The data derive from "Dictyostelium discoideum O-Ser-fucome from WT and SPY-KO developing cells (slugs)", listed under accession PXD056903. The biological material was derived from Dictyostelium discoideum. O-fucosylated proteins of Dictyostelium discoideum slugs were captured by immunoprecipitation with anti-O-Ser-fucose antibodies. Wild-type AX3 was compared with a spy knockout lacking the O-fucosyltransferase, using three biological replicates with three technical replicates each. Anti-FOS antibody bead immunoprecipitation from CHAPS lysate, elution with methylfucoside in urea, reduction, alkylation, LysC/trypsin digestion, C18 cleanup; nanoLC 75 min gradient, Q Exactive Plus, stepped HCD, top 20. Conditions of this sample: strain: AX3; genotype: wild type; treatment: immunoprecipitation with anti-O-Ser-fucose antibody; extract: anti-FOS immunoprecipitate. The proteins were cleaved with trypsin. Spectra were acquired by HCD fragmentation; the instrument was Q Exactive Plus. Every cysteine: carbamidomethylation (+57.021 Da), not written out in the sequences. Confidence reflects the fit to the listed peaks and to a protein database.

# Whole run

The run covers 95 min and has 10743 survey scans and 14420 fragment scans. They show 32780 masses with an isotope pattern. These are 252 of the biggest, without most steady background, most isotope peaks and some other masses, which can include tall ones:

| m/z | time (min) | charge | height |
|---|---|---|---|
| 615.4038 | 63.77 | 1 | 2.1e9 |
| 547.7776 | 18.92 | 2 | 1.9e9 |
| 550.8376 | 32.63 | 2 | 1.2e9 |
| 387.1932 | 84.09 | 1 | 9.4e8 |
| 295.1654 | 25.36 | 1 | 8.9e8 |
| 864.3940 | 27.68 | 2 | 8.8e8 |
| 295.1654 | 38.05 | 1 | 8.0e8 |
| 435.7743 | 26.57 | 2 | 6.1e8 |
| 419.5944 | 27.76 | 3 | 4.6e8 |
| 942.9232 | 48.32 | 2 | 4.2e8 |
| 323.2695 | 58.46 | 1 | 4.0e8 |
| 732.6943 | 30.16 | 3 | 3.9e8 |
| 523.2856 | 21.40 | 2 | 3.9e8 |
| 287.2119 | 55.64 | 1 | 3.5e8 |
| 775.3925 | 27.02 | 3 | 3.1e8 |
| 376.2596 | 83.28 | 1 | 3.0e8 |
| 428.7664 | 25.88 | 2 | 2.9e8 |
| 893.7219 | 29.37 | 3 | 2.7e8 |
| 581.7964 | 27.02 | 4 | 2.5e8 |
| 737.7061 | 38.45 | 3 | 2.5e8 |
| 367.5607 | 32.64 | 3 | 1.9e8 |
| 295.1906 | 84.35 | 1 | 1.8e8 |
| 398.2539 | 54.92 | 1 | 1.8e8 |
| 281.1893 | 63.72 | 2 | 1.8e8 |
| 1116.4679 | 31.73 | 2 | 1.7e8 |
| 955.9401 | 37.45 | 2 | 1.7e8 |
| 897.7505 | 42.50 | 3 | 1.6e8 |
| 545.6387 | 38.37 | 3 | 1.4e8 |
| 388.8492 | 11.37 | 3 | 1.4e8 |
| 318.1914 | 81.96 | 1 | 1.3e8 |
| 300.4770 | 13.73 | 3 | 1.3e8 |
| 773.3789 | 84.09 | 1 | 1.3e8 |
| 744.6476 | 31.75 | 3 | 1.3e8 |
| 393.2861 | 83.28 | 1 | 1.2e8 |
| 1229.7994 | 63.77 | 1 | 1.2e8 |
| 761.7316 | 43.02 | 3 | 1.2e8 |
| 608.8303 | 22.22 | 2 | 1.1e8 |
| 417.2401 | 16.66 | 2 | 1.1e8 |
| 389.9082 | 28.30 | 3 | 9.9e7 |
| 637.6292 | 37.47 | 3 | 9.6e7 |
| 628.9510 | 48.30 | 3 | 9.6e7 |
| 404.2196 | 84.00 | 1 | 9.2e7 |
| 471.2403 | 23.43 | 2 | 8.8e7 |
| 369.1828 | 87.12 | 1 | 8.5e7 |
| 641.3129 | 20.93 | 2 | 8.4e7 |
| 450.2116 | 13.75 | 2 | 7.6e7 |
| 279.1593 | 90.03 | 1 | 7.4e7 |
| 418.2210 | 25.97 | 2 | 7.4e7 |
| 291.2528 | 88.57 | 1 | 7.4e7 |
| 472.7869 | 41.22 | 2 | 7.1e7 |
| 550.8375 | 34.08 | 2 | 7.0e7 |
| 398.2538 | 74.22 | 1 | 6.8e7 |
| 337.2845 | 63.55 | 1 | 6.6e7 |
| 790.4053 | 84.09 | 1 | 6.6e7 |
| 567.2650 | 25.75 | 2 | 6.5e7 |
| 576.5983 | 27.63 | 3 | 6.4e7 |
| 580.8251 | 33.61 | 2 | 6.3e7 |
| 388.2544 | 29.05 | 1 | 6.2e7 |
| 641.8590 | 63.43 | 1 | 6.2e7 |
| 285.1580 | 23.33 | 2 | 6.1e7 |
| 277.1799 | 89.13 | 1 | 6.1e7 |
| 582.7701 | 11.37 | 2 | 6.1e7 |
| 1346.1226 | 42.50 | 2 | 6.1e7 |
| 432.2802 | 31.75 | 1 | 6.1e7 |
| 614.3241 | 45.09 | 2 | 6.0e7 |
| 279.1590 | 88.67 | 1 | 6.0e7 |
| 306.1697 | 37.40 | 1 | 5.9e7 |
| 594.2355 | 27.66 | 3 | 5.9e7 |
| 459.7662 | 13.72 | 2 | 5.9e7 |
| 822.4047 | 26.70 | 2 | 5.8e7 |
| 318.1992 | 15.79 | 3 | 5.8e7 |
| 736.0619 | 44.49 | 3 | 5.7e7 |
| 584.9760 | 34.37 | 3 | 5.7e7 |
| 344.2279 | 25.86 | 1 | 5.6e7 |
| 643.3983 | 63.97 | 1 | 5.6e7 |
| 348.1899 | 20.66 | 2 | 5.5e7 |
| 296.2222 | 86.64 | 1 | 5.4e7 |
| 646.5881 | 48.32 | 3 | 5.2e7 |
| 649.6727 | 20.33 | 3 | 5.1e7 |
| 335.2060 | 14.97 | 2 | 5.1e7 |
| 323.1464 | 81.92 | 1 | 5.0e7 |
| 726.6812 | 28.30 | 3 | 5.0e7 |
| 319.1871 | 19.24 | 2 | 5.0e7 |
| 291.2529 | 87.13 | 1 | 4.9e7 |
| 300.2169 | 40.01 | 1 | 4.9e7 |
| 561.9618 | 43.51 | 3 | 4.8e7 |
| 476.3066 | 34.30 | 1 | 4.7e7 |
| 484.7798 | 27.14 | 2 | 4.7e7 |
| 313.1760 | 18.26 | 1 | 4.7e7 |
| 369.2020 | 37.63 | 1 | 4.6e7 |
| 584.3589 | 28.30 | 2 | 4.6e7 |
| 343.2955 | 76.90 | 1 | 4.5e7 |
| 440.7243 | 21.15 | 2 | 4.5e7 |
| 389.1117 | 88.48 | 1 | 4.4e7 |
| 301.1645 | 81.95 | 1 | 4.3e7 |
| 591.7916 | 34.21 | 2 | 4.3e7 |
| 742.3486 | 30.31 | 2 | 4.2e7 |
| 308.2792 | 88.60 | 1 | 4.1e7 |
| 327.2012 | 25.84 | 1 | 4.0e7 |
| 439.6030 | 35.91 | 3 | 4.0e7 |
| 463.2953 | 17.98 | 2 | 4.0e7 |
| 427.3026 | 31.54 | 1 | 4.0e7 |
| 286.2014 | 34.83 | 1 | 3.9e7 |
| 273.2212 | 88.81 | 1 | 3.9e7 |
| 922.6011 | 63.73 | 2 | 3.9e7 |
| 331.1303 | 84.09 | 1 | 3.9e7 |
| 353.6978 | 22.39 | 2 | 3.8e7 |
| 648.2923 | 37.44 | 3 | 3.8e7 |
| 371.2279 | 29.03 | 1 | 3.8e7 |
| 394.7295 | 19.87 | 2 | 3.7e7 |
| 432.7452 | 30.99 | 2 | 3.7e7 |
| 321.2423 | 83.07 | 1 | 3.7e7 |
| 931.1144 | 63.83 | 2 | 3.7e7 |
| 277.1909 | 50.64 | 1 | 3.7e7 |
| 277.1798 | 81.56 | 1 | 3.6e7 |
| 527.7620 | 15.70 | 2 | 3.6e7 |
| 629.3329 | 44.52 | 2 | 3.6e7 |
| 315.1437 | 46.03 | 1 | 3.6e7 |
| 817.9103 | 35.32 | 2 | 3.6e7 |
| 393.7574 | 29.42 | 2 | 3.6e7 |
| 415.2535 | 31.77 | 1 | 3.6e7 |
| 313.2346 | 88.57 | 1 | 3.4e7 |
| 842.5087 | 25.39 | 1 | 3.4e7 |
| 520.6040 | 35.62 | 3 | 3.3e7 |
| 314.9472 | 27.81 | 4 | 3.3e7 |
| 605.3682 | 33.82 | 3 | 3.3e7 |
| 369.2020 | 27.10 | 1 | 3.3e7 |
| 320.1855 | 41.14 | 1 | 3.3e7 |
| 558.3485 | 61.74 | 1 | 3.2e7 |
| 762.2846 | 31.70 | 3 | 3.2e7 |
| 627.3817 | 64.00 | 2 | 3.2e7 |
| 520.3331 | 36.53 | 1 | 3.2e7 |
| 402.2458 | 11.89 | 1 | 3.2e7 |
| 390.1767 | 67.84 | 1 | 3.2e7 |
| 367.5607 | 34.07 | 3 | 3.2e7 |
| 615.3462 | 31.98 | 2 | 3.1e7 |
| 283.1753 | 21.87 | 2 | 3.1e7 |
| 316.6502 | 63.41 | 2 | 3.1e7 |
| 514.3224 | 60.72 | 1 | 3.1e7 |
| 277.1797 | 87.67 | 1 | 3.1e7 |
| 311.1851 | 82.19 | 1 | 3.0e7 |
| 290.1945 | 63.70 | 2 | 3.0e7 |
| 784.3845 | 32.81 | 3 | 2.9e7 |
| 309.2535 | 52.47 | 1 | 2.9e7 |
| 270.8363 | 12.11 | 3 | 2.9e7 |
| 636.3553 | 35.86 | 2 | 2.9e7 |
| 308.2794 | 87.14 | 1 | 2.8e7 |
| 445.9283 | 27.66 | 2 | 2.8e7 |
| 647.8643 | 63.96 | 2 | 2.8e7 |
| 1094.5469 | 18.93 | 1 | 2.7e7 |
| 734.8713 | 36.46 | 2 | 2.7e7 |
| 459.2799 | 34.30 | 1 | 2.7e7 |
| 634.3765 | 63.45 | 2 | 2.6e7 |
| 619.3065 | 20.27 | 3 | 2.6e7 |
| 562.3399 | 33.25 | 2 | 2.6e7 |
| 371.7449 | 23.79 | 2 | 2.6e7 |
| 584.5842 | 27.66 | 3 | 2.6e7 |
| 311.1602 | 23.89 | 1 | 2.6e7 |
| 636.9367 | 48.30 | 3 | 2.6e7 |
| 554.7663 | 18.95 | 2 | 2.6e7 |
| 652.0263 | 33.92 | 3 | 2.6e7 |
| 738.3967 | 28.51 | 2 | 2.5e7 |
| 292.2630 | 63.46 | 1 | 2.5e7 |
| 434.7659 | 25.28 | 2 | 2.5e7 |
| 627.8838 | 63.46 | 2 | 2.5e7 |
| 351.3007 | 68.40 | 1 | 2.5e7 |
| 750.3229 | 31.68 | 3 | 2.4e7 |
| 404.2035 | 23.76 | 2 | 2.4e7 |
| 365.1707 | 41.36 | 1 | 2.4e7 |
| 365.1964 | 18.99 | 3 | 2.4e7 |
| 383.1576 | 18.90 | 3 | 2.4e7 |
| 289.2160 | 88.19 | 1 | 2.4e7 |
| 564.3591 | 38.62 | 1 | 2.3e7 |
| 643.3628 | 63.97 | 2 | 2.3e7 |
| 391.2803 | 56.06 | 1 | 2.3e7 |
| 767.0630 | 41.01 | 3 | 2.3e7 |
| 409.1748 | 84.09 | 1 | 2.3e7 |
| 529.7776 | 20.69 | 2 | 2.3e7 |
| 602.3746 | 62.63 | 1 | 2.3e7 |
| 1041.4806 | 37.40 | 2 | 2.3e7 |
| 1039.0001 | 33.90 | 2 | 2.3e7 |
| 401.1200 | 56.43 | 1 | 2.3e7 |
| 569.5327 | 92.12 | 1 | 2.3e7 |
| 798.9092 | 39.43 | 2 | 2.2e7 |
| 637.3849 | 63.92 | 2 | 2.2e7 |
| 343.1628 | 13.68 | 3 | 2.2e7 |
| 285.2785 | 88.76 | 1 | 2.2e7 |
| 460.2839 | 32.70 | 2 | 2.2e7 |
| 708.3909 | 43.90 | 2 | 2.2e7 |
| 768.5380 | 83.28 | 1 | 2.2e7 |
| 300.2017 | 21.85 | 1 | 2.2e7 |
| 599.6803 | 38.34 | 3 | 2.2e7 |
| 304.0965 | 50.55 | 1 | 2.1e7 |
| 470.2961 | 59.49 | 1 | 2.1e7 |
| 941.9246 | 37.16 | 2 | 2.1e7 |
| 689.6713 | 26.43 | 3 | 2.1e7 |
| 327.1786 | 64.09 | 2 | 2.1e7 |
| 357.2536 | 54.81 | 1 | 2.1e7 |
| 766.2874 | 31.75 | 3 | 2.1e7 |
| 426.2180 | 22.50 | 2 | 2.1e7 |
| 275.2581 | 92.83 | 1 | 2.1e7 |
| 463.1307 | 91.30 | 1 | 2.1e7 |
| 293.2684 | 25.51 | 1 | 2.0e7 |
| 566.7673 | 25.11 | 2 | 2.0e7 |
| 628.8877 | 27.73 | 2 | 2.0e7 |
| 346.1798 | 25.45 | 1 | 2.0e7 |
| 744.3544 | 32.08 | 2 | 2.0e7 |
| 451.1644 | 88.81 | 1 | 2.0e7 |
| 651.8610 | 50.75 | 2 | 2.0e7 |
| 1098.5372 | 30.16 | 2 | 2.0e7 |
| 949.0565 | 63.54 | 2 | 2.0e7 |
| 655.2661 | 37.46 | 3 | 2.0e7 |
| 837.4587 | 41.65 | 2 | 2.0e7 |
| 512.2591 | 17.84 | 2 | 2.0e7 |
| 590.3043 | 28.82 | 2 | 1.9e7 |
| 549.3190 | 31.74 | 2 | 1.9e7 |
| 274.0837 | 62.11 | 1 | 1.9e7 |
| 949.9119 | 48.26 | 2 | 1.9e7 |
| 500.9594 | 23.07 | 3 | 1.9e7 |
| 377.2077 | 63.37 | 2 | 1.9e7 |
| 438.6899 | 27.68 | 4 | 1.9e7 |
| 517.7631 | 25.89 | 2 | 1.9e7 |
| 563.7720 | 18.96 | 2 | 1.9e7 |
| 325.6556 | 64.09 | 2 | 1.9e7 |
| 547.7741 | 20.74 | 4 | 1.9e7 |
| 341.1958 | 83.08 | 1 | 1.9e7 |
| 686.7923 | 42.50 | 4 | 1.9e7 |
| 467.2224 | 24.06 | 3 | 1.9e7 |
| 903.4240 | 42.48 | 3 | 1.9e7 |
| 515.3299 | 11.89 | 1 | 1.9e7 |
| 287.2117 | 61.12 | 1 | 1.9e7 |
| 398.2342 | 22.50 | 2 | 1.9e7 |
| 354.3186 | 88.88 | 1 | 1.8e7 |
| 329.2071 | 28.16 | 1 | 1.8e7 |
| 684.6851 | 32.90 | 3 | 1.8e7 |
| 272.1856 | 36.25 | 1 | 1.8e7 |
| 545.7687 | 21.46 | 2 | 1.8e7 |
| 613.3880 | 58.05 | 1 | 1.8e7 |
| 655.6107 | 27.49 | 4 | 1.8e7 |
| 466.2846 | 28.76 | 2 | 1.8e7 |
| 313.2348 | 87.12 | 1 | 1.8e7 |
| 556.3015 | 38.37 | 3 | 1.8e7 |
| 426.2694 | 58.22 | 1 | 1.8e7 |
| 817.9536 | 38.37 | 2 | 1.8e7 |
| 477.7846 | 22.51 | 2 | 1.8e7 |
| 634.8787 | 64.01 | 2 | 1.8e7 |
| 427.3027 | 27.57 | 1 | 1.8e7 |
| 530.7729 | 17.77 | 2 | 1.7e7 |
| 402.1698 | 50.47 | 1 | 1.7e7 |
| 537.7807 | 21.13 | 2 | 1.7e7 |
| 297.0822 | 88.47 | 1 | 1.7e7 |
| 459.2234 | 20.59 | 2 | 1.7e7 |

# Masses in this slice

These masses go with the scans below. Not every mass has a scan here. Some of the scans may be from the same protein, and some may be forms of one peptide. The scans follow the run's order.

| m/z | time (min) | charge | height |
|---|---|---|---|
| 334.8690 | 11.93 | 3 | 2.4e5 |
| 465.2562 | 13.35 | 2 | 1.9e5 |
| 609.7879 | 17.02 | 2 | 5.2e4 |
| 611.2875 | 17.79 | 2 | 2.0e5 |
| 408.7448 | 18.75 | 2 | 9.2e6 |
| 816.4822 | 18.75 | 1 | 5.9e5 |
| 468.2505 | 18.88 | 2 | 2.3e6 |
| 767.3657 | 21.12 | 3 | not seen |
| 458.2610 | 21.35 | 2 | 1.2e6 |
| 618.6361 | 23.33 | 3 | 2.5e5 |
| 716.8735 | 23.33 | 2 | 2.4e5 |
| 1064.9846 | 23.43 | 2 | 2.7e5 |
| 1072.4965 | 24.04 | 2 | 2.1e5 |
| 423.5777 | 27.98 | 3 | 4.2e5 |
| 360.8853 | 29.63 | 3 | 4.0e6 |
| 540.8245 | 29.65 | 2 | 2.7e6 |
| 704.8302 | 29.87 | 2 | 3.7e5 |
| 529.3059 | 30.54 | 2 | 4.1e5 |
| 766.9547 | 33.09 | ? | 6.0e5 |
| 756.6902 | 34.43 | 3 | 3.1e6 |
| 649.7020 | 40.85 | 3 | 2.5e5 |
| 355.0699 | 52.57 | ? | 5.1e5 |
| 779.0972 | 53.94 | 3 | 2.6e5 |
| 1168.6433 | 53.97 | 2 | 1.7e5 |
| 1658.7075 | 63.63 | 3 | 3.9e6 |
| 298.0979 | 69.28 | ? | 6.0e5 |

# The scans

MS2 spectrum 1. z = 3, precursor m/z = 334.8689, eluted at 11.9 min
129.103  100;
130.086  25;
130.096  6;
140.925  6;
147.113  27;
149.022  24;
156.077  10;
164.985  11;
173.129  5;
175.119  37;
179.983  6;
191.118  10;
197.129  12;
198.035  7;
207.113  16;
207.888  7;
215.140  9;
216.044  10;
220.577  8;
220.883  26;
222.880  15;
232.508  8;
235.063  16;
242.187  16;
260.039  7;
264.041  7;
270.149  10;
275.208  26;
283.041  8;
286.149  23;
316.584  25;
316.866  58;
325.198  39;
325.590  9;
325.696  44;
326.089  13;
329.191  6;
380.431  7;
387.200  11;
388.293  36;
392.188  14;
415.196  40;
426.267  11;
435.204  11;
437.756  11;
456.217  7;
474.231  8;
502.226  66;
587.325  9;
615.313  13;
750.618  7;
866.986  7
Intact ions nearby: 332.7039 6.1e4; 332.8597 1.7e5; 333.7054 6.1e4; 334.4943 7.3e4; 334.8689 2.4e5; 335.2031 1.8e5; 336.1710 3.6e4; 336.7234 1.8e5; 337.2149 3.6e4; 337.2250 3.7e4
Likeliest peptide: REESLLKK (probable, 95%)
From: Importin subunit alpha-B (DDB_G0272318, Q76P29) (or a close relative)
Explained peaks: y1-H2O = 129.103; b4 = 502.226; b3 = 415.196; y3 = 388.293; y1 = 147.113; y2 = 275.208; y1-NH3 = 130.086; b2 = 286.149; b5 = 615.313; a3 = 387.200; a4 = 474.231; precursor-NH3³⁺ = 329.191

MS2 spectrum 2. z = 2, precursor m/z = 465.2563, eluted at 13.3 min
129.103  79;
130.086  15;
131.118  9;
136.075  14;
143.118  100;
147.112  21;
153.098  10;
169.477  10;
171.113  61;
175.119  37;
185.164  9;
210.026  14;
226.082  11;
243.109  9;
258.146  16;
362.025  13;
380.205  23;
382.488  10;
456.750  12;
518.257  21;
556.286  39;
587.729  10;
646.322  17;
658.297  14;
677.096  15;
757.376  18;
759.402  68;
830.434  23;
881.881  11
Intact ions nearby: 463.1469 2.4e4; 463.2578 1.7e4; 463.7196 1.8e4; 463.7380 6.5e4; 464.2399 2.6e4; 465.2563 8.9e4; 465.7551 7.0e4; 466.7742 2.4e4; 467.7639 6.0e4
Likeliest peptide: VALQNQEK (probable, 90%)
From: Charged multivesicular body protein 2a homolog 2 (chmp2a2, Q54DB1)
Explained peaks: a2 = 143.118; y1-H2O = 129.103; y6 = 759.402; b2 = 171.113; y7 = 830.434; y6²⁺ = 380.205; y1 = 147.112; y4 = 518.257; y5 = 646.322; y2-H2O = 258.146; y1-NH3 = 130.086; precursor-NH3²⁺ = 456.750; internal-QN = 243.109

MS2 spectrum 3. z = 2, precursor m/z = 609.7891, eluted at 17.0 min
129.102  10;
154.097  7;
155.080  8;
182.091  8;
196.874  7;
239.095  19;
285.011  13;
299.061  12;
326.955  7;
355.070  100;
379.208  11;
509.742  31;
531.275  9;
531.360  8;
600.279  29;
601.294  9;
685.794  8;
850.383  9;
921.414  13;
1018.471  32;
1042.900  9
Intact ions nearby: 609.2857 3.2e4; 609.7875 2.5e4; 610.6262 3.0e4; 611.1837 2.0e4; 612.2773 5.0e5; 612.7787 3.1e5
Likeliest peptide: QAPAGGNQDGFR as its M+1 isotope (probable, 90%)
From: Uncharacterized protein (DDB_G0268264, Q55GV2)
Explained peaks: y10 = 1018.471; y10²⁺ = 509.742; precursor-H2O²⁺ = 600.279; y9 = 921.414; y3 = 379.208; y8 = 850.383; b2-H2O = 182.091

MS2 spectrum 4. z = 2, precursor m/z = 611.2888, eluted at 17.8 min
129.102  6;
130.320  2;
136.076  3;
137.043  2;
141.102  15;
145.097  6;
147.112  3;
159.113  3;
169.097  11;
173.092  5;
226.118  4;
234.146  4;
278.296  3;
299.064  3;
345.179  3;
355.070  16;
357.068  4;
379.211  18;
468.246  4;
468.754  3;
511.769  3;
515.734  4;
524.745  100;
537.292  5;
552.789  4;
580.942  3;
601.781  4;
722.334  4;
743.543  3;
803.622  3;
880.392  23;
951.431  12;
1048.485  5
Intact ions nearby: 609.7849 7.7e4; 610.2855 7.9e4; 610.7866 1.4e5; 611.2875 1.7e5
Likeliest peptide: TAPAGTNNDGFR as its M+1 isotope (probable, 90%)
From: Uncharacterized protein (DDB_G0268264, Q55GV2)
Explained peaks: y10²⁺ = 524.745; y8 = 880.392; y3 = 379.211; internal-AP-CO = 141.102; y9 = 951.431; internal-AP = 169.097; a2 = 145.097; y10 = 1048.485; b2 = 173.092; precursor-H2O²⁺ = 601.781; internal-PAG = 226.118; y10-H2O²⁺ = 515.734; y6 = 722.334

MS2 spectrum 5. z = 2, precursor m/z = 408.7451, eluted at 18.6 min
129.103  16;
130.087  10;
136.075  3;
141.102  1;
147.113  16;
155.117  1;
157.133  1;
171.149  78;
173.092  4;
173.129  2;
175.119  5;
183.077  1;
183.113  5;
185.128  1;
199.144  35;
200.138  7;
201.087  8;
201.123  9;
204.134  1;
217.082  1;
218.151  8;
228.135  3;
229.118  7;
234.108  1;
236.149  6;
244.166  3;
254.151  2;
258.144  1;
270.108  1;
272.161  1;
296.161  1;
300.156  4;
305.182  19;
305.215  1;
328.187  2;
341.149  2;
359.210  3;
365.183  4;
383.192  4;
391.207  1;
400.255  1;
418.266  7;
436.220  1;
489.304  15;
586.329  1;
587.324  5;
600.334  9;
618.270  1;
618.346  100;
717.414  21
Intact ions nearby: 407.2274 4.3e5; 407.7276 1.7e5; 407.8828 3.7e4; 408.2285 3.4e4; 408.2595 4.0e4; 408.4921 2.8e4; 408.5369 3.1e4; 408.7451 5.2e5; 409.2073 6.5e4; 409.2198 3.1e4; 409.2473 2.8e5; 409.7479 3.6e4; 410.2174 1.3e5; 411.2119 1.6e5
Likeliest peptide: VVEALSAK (confident, 99%)
From: Small ribosomal subunit protein uS11 (rps14, Q54EG3)
Explained peaks: y6 = 618.346; a2 = 171.149; b2 = 199.144; y7 = 717.414; y3 = 305.182; y1 = 147.113; y1-H2O = 129.103; y5 = 489.304; y1-NH3 = 130.087; y6-H2O = 600.334; y2-NH3 = 201.123; y2 = 218.151; internal-EA = 201.087; internal-VE = 229.118; y4 = 418.266; y2-H2O = 200.138; y5-H2O²⁺ = 236.149; internal-EA-CO = 173.092; internal-VEA = 300.156; y7²⁺ = 359.210; b3 = 328.187; internal-ALS-H2O = 254.151; y4-H2O = 400.255; internal-AL = 185.128; internal-ALS = 272.161; internal-AL-CO = 157.133; internal-EA-H2O = 183.077

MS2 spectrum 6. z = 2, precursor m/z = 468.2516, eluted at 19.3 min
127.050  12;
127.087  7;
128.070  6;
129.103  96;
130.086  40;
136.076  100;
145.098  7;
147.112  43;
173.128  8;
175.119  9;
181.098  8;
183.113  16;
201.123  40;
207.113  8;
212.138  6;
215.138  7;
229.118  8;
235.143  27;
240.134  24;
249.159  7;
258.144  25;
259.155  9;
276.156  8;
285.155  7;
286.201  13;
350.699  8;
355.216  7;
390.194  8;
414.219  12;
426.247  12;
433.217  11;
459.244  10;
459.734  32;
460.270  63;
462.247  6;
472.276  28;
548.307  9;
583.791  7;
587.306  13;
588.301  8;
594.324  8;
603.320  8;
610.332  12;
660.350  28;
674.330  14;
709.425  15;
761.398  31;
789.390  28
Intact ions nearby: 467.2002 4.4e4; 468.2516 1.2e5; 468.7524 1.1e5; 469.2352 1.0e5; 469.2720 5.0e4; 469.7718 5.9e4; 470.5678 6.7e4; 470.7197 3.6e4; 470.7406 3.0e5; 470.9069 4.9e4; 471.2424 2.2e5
Likeliest peptide: RFELGGEK (probable, 95%)
From: Large ribosomal subunit protein eL42 (rpl36a, Q55CW5)
Explained peaks: y1-H2O = 129.103; y1 = 147.112; y1-NH3 = 130.086; precursor-NH3²⁺ = 459.734; b6 = 660.350; b7 = 789.390; y2-H2O = 258.144; b3 = 433.217; precursor-H2O²⁺ = 459.244; y4 = 390.194; y2 = 276.156; b5 = 603.320

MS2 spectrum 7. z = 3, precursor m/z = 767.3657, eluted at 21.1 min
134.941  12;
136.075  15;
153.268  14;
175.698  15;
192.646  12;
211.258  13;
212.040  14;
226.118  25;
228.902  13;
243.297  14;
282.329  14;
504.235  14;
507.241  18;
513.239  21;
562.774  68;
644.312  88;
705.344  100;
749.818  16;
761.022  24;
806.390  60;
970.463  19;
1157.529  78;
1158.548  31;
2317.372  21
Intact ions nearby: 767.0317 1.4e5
Likeliest peptide: RQGASSGPQSSVSTYTPTTDSGK as its M+1 isotope (possible, 60%) / none of these (possible, 40%)
From: Uncharacterized protein (DDB_G0268264, Q55GV2), if the peptide is right
Explained peaks: y7 = 705.344; b7 = 644.312; y11 = 1157.529; b12-H2O²⁺ = 562.774; y8 = 806.390; internal-PQ = 226.118; precursor-H2O³⁺ = 761.022; b11-H2O²⁺ = 513.239; y5 = 507.241; imm Y = 136.075

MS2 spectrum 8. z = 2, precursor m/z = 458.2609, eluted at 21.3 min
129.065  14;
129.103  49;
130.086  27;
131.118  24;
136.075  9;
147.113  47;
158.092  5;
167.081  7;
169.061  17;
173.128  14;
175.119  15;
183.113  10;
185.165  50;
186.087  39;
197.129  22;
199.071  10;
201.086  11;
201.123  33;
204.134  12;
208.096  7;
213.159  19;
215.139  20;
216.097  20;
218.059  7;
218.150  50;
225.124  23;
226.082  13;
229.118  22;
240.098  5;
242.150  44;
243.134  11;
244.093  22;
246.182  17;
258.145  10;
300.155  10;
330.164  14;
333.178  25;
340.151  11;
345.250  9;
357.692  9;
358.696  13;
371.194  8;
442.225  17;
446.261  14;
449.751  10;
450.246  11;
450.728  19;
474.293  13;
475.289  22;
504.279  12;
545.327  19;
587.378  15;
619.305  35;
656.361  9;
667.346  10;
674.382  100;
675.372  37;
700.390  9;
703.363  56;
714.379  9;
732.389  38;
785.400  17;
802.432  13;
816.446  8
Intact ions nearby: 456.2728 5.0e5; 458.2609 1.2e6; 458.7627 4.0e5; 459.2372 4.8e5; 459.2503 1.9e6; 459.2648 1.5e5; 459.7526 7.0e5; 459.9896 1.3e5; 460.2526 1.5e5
Likeliest peptide: IQEVIDAK (confident, 99%)
From: Importin subunit alpha-B (DDB_G0272318, Q76P29)
Explained peaks: y2 = 218.150; y1-H2O = 129.103; y1 = 147.113; b2 = 242.150; y2-NH3 = 201.123; y1-NH3 = 130.086; y3 = 333.178; b2-NH3 = 225.124; y5 = 545.327; y7-NH3 = 785.400; y4 = 446.261; y7 = 802.432; precursor-NH3²⁺ = 449.751; internal-IDA = 300.155; y6-H2O = 656.361; b3 = 371.194

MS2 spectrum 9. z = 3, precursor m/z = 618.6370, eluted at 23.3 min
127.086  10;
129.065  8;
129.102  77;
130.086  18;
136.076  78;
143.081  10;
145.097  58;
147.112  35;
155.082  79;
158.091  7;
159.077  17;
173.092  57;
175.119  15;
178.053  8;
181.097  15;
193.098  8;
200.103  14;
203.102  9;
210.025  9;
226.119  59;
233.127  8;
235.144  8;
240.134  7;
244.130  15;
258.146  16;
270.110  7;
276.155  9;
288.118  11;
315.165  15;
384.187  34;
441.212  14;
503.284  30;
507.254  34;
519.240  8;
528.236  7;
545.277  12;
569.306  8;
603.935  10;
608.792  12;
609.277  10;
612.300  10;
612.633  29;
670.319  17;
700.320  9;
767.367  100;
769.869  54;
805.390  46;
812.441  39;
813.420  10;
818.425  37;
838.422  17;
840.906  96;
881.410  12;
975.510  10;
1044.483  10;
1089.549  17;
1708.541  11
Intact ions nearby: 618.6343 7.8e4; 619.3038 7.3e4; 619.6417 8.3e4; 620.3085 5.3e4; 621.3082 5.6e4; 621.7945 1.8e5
Likeliest peptide: ATAAGEKEQESTNFLEK as its M+1 isotope (probable, 90%)
From: Proteasome subunit alpha type-6 (psmA6, Q54XM7)
Explained peaks: y15²⁺ = 840.906; b2-H2O = 155.082; y1-H2O = 129.102; b3-H2O = 226.119; a2 = 145.097; b2 = 173.092; y13²⁺ = 769.869; y14²⁺ = 805.390; y1 = 147.112; precursor-H2O³⁺ isotope = 612.633; y1-NH3 = 130.086; y7 = 838.422; y2-H2O = 258.146; b4 = 315.165; b3 = 244.130; internal-AAG = 200.103; precursor-H2O³⁺ = 612.300; internal-AA = 143.081; y2 = 276.155; internal-AG = 129.065

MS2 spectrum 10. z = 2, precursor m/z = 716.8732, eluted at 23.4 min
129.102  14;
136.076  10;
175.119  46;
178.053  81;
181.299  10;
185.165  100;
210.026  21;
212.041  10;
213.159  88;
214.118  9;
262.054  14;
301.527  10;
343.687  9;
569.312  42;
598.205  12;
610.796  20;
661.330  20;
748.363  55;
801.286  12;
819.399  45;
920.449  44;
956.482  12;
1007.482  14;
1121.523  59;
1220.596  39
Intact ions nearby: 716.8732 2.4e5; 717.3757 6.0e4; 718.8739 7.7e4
Likeliest peptide: VIVNSTASGSLNDR (confident, 99%)
From: Chromatin target of PRMT1 protein C-terminal domain-containing protein (DDB_G0281811, Q54TJ7)
Explained peaks: a2 = 185.165; b2 = 213.159; y11 = 1121.523; y7 = 748.363; y1 = 175.119; y8 = 819.399; y9 = 920.449; y12 = 1220.596; y12²⁺ = 610.796; y6 = 661.330; y10 = 1007.482; internal-VN = 214.118

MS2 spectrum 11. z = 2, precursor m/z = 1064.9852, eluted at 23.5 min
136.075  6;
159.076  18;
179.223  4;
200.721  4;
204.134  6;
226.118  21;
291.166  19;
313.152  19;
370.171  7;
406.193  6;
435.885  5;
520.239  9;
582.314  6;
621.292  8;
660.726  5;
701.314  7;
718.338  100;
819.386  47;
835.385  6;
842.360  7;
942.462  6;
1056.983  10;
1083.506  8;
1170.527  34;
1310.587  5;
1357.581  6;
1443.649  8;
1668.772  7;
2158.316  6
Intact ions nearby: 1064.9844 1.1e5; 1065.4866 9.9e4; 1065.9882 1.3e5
Likeliest peptide: TGASSGPQSSVSTYTPTNDSGK (confident, 99%)
From: Uncharacterized protein (DDB_G0268264, Q55GV2)
Explained peaks: y7 = 718.338; y8 = 819.386; y11 = 1170.527; internal-PQ = 226.118; y3 = 291.166; internal-PQS = 313.152; b2 = 159.076; y5 = 520.239; y10 = 1083.506; y14 = 1443.649; b10-H2O = 842.360; y7-NH3 = 701.314; internal-SGPQ = 370.171; y16 = 1668.772; imm Y = 136.075; y2 = 204.134; y4 = 406.193; b14 = 1310.587

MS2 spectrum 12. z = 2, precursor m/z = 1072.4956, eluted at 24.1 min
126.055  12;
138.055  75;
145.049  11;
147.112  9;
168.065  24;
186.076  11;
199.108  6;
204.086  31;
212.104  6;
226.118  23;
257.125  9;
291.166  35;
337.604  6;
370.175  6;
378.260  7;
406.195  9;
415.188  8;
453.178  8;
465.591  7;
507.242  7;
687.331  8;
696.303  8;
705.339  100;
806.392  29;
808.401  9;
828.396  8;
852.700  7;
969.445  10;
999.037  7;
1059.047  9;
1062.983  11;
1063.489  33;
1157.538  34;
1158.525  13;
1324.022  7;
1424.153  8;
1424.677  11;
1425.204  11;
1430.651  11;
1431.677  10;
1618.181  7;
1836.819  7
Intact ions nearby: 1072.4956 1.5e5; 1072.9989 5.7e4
Likeliest peptide: QGASSGPQSSVSTYTPTTDSGK as its M+1 isotope (confident, 99%)
From: Uncharacterized protein (DDB_G0268264, Q55GV2)
Explained peaks: y7 = 705.339; y3 = 291.166; y11 = 1157.538; precursor-NH3²⁺ = 1063.489; y8 = 806.392; internal-PQ = 226.118; precursor-H2O²⁺ = 1062.983; y14 = 1430.651; y9 = 969.445; b3 = 257.125; y4 = 406.195; y1 = 147.112; y7-H2O = 687.331; y16²⁺ = 828.396; b8-NH3 = 696.303; y5 = 507.242; internal-SGPQ = 370.175; internal-TP = 199.108

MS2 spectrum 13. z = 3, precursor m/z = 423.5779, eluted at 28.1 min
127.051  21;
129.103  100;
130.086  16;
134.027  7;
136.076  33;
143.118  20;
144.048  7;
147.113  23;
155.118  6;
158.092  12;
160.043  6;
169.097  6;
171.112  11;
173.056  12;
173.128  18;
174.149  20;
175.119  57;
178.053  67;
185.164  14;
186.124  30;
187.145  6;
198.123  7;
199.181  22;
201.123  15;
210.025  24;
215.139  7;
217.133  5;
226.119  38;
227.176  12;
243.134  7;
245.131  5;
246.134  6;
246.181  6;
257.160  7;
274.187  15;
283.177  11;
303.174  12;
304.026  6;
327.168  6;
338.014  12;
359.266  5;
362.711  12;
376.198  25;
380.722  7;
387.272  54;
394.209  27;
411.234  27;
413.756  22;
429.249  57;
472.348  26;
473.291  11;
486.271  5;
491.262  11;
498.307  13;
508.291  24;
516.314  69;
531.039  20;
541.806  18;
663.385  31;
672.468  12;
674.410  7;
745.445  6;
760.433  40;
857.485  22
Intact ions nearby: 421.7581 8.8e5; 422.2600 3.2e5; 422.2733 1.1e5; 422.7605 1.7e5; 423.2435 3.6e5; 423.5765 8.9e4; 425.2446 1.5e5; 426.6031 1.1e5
Likeliest peptide: GKPQPPFEIVR as its M+1 isotope (confident, 99%)
From: Importin subunit alpha-B (DDB_G0272318, Q76P29)
Explained peaks: y4 = 516.314; y1 = 175.119; y7²⁺ = 429.249; y3 = 387.272; y6 = 760.433; internal-PQ = 226.119; y5 = 663.385; b2 = 186.124; b4 = 411.234; b4-NH3 = 394.209; b5 = 508.291; y7 = 857.485; y9²⁺ = 541.806; y2 = 274.187; y4-H2O = 498.307; b6²⁺ = 303.174; y1-NH3 = 158.092; b5-NH3 = 491.262; b3 = 283.177; y2-NH3 = 257.160; y6²⁺ = 380.722; internal-EI = 243.134; internal-EI-CO = 215.139; internal-PQ-CO = 198.123; b2-NH3 = 169.097; b5-NH3²⁺ = 246.134; internal-PF-CO = 217.133; internal-PF = 245.131

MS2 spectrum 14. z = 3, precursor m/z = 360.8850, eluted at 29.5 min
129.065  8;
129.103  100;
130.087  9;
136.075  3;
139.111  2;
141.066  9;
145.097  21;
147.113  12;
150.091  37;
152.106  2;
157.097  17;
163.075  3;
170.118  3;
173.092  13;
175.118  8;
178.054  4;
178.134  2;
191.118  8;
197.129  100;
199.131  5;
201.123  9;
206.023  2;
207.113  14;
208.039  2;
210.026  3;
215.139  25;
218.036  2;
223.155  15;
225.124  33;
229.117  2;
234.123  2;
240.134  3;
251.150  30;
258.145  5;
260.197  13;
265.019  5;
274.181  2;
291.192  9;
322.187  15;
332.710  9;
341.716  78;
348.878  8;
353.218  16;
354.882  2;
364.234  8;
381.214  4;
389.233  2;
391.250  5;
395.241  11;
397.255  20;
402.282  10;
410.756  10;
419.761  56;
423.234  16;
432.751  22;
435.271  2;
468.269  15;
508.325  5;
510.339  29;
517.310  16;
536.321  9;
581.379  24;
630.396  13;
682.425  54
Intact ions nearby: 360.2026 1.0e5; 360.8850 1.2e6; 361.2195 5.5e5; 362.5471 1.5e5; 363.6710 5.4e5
Likeliest peptide: ELGVTALHIK (confident, 99%)
From: Small ribosomal subunit protein uS11 (rps14, Q54EG3)
Explained peaks: y1-H2O = 129.103; y6²⁺ = 341.716; y8²⁺ = 419.761; y6 = 682.425; b2-H2O = 225.124; y4 = 510.339; a2 = 215.139; y5 = 581.379; y3 = 397.255; internal-TALH = 423.234; internal-ALH = 322.187; y2 = 260.197; y1 = 147.113; y8-H2O²⁺ = 410.756; y5²⁺ = 291.192; y6-H2O²⁺ = 332.710; y1-NH3 = 130.087; internal-LHI = 364.234; y7²⁺ = 391.250; y3²⁺ = 199.131; internal-GVT = 258.145; b4-H2O = 381.214; internal-GVT-H2O = 240.134; internal-ALHI = 435.271; precursor-H2O³⁺ = 354.882

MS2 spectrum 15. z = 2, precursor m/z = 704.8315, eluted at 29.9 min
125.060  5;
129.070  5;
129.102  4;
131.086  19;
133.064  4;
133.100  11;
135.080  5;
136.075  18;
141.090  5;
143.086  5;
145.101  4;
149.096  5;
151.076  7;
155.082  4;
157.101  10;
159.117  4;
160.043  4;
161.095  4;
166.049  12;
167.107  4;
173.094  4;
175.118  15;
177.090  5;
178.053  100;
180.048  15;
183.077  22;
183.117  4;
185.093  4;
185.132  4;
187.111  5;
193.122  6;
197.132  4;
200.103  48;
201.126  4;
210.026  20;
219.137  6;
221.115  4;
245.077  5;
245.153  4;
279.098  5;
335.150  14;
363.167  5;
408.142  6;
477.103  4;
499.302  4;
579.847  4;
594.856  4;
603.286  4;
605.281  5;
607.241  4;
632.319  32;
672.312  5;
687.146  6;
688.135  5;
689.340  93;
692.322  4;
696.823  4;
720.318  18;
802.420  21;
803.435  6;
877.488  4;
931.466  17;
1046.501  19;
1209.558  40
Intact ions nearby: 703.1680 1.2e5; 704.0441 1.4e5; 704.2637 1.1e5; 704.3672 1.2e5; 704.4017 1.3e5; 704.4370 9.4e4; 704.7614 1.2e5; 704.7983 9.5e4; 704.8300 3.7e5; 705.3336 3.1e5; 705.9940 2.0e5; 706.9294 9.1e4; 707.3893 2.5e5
Likeliest peptide: AQYDEIGPSICR (confident, 99%)
From: Actin-related protein 3 (arpC, P42528)
Explained peaks: y6 = 689.340; b2 = 200.103; y10 = 1209.558; y5 = 632.319; b2-NH3 = 183.077; y7 = 802.420; y9 = 1046.501; b6 = 720.318; imm Y = 136.075; y8 = 931.466; y1 = 175.118; y2 = 335.150; internal-YDE = 408.142; internal-YD = 279.098; internal-DE = 245.077; y10²⁺ = 605.281; y6-NH3 = 672.312; b3 = 363.167; b5 = 607.241; a6 = 692.322; internal-GP = 155.082; internal-PS = 185.093

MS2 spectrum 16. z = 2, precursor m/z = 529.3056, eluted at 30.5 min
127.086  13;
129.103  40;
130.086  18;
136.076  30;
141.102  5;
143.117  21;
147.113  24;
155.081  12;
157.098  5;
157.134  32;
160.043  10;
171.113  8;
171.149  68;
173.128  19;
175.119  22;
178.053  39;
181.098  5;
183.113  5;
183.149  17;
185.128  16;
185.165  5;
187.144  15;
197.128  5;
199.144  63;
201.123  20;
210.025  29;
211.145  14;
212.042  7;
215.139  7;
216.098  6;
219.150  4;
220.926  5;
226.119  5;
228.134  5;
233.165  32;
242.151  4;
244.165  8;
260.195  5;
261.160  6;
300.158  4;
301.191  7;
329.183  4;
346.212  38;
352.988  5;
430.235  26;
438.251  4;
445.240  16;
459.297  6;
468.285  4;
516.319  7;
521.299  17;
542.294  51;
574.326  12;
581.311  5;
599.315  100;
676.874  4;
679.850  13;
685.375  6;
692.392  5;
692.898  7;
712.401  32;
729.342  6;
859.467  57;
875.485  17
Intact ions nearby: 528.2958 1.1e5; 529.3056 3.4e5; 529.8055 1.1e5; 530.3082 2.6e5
Likeliest peptide: VVFIGPPGSGK (confident, 99%)
From: Adenylate kinase (adkA, Q54QJ9)
Explained peaks: y7 = 599.315; a2 = 171.149; b2 = 199.144; y9 = 859.467; y6 = 542.294; y1-H2O = 129.103; b3 = 346.212; y8 = 712.401; internal-FI-CO = 233.165; y9²⁺ = 430.235; y1 = 147.113; internal-IG-CO = 143.117; y1-NH3 = 130.086; y5 = 445.240; internal-GP-CO = 127.086; internal-GP = 155.081; internal-IG = 171.113; b5 = 516.319; b4 = 459.297; internal-FI = 261.160; y7²⁺ = 300.158

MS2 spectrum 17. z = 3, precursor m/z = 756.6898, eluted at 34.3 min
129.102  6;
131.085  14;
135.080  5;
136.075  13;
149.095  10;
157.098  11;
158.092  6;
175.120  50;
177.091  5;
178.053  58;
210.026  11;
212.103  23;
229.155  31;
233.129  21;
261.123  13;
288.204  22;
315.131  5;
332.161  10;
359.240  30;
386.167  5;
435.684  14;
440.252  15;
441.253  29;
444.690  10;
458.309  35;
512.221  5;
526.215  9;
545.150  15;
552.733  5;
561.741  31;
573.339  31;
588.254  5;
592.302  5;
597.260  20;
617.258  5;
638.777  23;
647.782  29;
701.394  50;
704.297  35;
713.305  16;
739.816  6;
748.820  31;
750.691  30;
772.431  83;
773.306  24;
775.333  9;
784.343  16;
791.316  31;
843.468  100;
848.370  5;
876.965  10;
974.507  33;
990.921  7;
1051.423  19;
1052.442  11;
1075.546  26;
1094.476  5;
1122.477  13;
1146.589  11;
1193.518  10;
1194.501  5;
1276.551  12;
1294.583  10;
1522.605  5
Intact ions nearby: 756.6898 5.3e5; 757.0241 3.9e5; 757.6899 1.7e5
Likeliest peptide: TDRDESSPYAATMAAQDVALR (confident, 99%)
From: Small ribosomal subunit protein uS11 (rps14, Q54EG3)
Explained peaks: y8 = 843.468; y7 = 772.431; y6 = 701.394; y1 = 175.120; b6 = 704.297; y4 = 458.309; y9 = 974.507; b10²⁺ = 561.741; b7 = 791.316; b14²⁺ = 748.820; y5 = 573.339; y3 = 359.240; precursor-H2O³⁺ = 750.691; b12²⁺ = 647.782; y10 = 1075.546; b7-H2O = 773.306; b12-H2O²⁺ = 638.777; y2 = 288.204; internal-PY-CO = 233.129; b11²⁺ = 597.260; b9 = 1051.423; b13²⁺ = 713.305; b15²⁺ = 784.343; b8-H2O²⁺ = 435.684; b10 = 1122.477; internal-PY = 261.123; imm Y = 136.075; b12-H2O = 1276.551; y11 = 1146.589; b11 = 1193.518; b8²⁺ = 444.690; internal-PYA = 332.161; b15-H2O²⁺ = 775.333; b9²⁺ = 526.215; b19²⁺ = 990.921; y1-NH3 = 158.092; b14-H2O²⁺ = 739.816; a10 = 1094.476; internal-AQD = 315.131; b16²⁺ = 848.370; b10-H2O²⁺ = 552.733; b11-H2O²⁺ = 588.254; internal-AAQD = 386.167; b5 = 617.258

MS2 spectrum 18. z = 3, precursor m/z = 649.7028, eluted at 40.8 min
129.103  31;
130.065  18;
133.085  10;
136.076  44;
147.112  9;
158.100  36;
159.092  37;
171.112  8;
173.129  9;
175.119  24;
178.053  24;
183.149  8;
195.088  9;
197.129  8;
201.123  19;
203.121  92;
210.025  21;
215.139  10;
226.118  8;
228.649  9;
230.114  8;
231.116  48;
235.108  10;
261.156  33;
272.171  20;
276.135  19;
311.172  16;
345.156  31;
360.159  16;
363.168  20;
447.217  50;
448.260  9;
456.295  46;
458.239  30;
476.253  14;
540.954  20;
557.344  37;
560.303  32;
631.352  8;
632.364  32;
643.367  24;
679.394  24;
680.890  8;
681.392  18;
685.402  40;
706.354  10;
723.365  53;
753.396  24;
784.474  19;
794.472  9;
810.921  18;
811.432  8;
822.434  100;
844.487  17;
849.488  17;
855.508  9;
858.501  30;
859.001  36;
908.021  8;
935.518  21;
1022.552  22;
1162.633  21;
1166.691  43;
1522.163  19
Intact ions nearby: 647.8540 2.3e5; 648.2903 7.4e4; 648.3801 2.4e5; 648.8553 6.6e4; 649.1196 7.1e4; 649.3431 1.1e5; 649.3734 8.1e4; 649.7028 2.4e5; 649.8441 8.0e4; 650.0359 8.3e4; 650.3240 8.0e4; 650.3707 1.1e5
Likeliest peptide: MVELLGHPTIAVQTPALR as its M+1 isotope (confident, 99%)
From: Importin subunit alpha-B (DDB_G0272318, Q76P29)
Explained peaks: a2 = 203.121; b2 = 231.116; y4 = 456.295; y11 = 1166.691; y6 = 685.402; y5 = 557.344; y16²⁺ isotope = 859.001; y16²⁺ = 858.501; y1 = 175.119; precursor-H2O³⁺ = 643.367; b11 = 1162.633; y7 = 784.474; y13²⁺ isotope = 681.392; y16-H2O²⁺ = 849.488; b3 = 360.159; y4²⁺ = 228.649; y8 = 855.508; y13²⁺ = 680.890; b12²⁺ = 631.352; y17²⁺ = 908.021

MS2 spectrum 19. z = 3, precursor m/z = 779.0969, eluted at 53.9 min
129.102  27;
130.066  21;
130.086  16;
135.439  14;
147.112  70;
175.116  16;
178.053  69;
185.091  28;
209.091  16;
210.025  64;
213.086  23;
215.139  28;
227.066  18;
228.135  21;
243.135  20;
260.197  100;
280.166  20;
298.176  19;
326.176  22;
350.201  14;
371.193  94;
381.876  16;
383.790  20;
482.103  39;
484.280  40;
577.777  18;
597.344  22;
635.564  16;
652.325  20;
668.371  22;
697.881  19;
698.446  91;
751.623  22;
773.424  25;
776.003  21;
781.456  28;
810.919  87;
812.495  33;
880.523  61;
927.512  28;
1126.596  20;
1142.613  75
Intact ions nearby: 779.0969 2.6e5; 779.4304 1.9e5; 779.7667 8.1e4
Likeliest peptide: LEQLPSLVAEINSENPDLILK (confident, 99%)
From: Importin subunit alpha-B (DDB_G0272318, Q76P29)
Explained peaks: y2 = 260.197; b3 = 371.193; y6 = 698.446; y10 = 1142.613; y1 = 147.112; b8 = 880.523; b4 = 484.280; y7 = 812.495; internal-PS = 185.091; b7 = 781.456; a2 = 215.139; y1-H2O = 129.102; precursor-NH3³⁺ = 773.424; internal-PDL = 326.176; b6 = 668.371; internal-IN = 228.135; internal-LPS-H2O = 280.166; b2 = 243.135; internal-LPS = 298.176; y1-NH3 = 130.086

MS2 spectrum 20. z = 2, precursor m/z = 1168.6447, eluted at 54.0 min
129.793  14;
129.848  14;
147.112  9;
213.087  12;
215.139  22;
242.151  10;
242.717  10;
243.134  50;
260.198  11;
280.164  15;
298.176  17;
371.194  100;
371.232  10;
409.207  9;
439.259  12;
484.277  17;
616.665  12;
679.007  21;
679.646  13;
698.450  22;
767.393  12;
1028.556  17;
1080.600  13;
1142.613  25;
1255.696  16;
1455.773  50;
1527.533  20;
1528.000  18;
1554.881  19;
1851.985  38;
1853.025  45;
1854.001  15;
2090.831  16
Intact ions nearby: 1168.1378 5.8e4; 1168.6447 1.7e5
Likeliest peptide: LEQLPSLVAEINSENPDLILK as its M+1 isotope (confident, 99%)
From: Importin subunit alpha-B (DDB_G0272318, Q76P29)
Explained peaks: b3 = 371.194; y13 = 1455.773; b2 = 243.134; y17 = 1851.985; y10 = 1142.613; y6 = 698.450; a2 = 215.139; b4 = 484.277; internal-LPS = 298.176; y9 = 1028.556; y11 = 1255.696; internal-LPS-H2O = 280.164; b10 = 1080.600; internal-PD = 213.087; internal-PDLI = 439.259; y2 = 260.198; internal-QL = 242.151; internal-SLVA = 371.232; y1 = 147.112

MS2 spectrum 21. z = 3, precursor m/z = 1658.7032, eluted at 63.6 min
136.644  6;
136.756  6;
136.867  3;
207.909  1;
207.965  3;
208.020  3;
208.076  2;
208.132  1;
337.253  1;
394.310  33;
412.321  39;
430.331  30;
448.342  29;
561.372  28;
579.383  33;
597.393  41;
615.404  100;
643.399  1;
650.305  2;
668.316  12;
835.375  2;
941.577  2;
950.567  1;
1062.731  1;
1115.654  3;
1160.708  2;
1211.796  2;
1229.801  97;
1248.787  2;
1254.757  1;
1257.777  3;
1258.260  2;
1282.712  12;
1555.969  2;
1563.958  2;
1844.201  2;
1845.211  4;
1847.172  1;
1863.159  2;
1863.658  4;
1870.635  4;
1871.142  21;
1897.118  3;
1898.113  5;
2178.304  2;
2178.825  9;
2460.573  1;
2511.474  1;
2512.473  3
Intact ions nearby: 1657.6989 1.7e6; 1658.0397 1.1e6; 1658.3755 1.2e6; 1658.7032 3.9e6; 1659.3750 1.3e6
Likeliest peptide: unassigned

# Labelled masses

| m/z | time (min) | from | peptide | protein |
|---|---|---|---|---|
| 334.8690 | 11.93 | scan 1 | REESLLKK | DDB_G0272318 (or a close relative) |
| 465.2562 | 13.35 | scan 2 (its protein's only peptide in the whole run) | VALQNQEK | chmp2a2 (rests on one peptide) |
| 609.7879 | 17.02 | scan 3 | QAPAGGNQDGFR as its M+1 isotope | Uncharacterized protein (Q55GV2) |
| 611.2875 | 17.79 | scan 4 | TAPAGTNNDGFR as its M+1 isotope | Uncharacterized protein (Q55GV2) |
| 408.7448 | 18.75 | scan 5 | VVEALSAK | rps14 |
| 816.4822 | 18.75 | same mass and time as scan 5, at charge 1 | VVEALSAK | rps14 |
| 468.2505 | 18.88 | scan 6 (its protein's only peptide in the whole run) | RFELGGEK | rpl36a (rests on one peptide) |
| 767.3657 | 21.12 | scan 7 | RQGASSGPQSSVSTYTPTTDSGK as its M+1 isotope (uncertain) | Uncharacterized protein (Q55GV2), if the peptide is right |
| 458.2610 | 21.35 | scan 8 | IQEVIDAK | DDB_G0272318 |
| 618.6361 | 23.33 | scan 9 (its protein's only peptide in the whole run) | ATAAGEKEQESTNFLEK as its M+1 isotope | psmA6 (rests on one peptide) |
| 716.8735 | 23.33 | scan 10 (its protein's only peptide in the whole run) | VIVNSTASGSLNDR | Chromatin target of PRMT1 protein C-terminal domain-containing protein (Q54TJ7) (rests on one peptide) |
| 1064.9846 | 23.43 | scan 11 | TGASSGPQSSVSTYTPTNDSGK | Uncharacterized protein (Q55GV2) |
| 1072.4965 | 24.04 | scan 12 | QGASSGPQSSVSTYTPTTDSGK as its M+1 isotope | Uncharacterized protein (Q55GV2) |
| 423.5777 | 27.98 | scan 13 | GKPQPPFEIVR as its M+1 isotope | DDB_G0272318 |
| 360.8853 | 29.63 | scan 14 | ELGVTALHIK | rps14 |
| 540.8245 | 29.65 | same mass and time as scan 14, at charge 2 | ELGVTALHIK | rps14 |
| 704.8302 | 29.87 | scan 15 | AQYDEIGPSICR | arpC |
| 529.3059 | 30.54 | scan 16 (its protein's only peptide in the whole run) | VVFIGPPGSGK | adkA (rests on one peptide) |
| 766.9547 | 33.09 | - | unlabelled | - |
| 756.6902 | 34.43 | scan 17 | TDRDESSPYAATMAAQDVALR | rps14 |
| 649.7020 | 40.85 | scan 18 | MVELLGHPTIAVQTPALR as its M+1 isotope | DDB_G0272318 |
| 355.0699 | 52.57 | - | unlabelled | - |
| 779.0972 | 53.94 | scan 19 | LEQLPSLVAEINSENPDLILK | DDB_G0272318 |
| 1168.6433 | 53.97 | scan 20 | LEQLPSLVAEINSENPDLILK as its M+1 isotope | DDB_G0272318 |
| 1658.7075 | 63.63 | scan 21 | unlabelled | - |
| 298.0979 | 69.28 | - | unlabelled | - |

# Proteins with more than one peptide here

- Scans 1, 8, 13, 18, 19 and 20: 5 peptides of Importin subunit alpha-B (DDB_G0272318, Q76P29). These scans cover residues 38-45, 66-86, 228-238, 274-281 and 286-303 of its 516 residues. 1 of the peptides could also come from a close relative.
- Scans 3, 4, 11 and 12: 4 peptides of Uncharacterized protein (DDB_G0268264, Q55GV2). These scans cover residues 24-35, 37-58, 94-105 and 107-128 of its 184 residues. Scan 7 may belong here too.
- Scans 5, 14 and 17: 3 peptides of Small ribosomal subunit protein uS11 (rps14, Q54EG3). These scans cover residues 12-19, 65-85 and 88-97 of its 152 residues.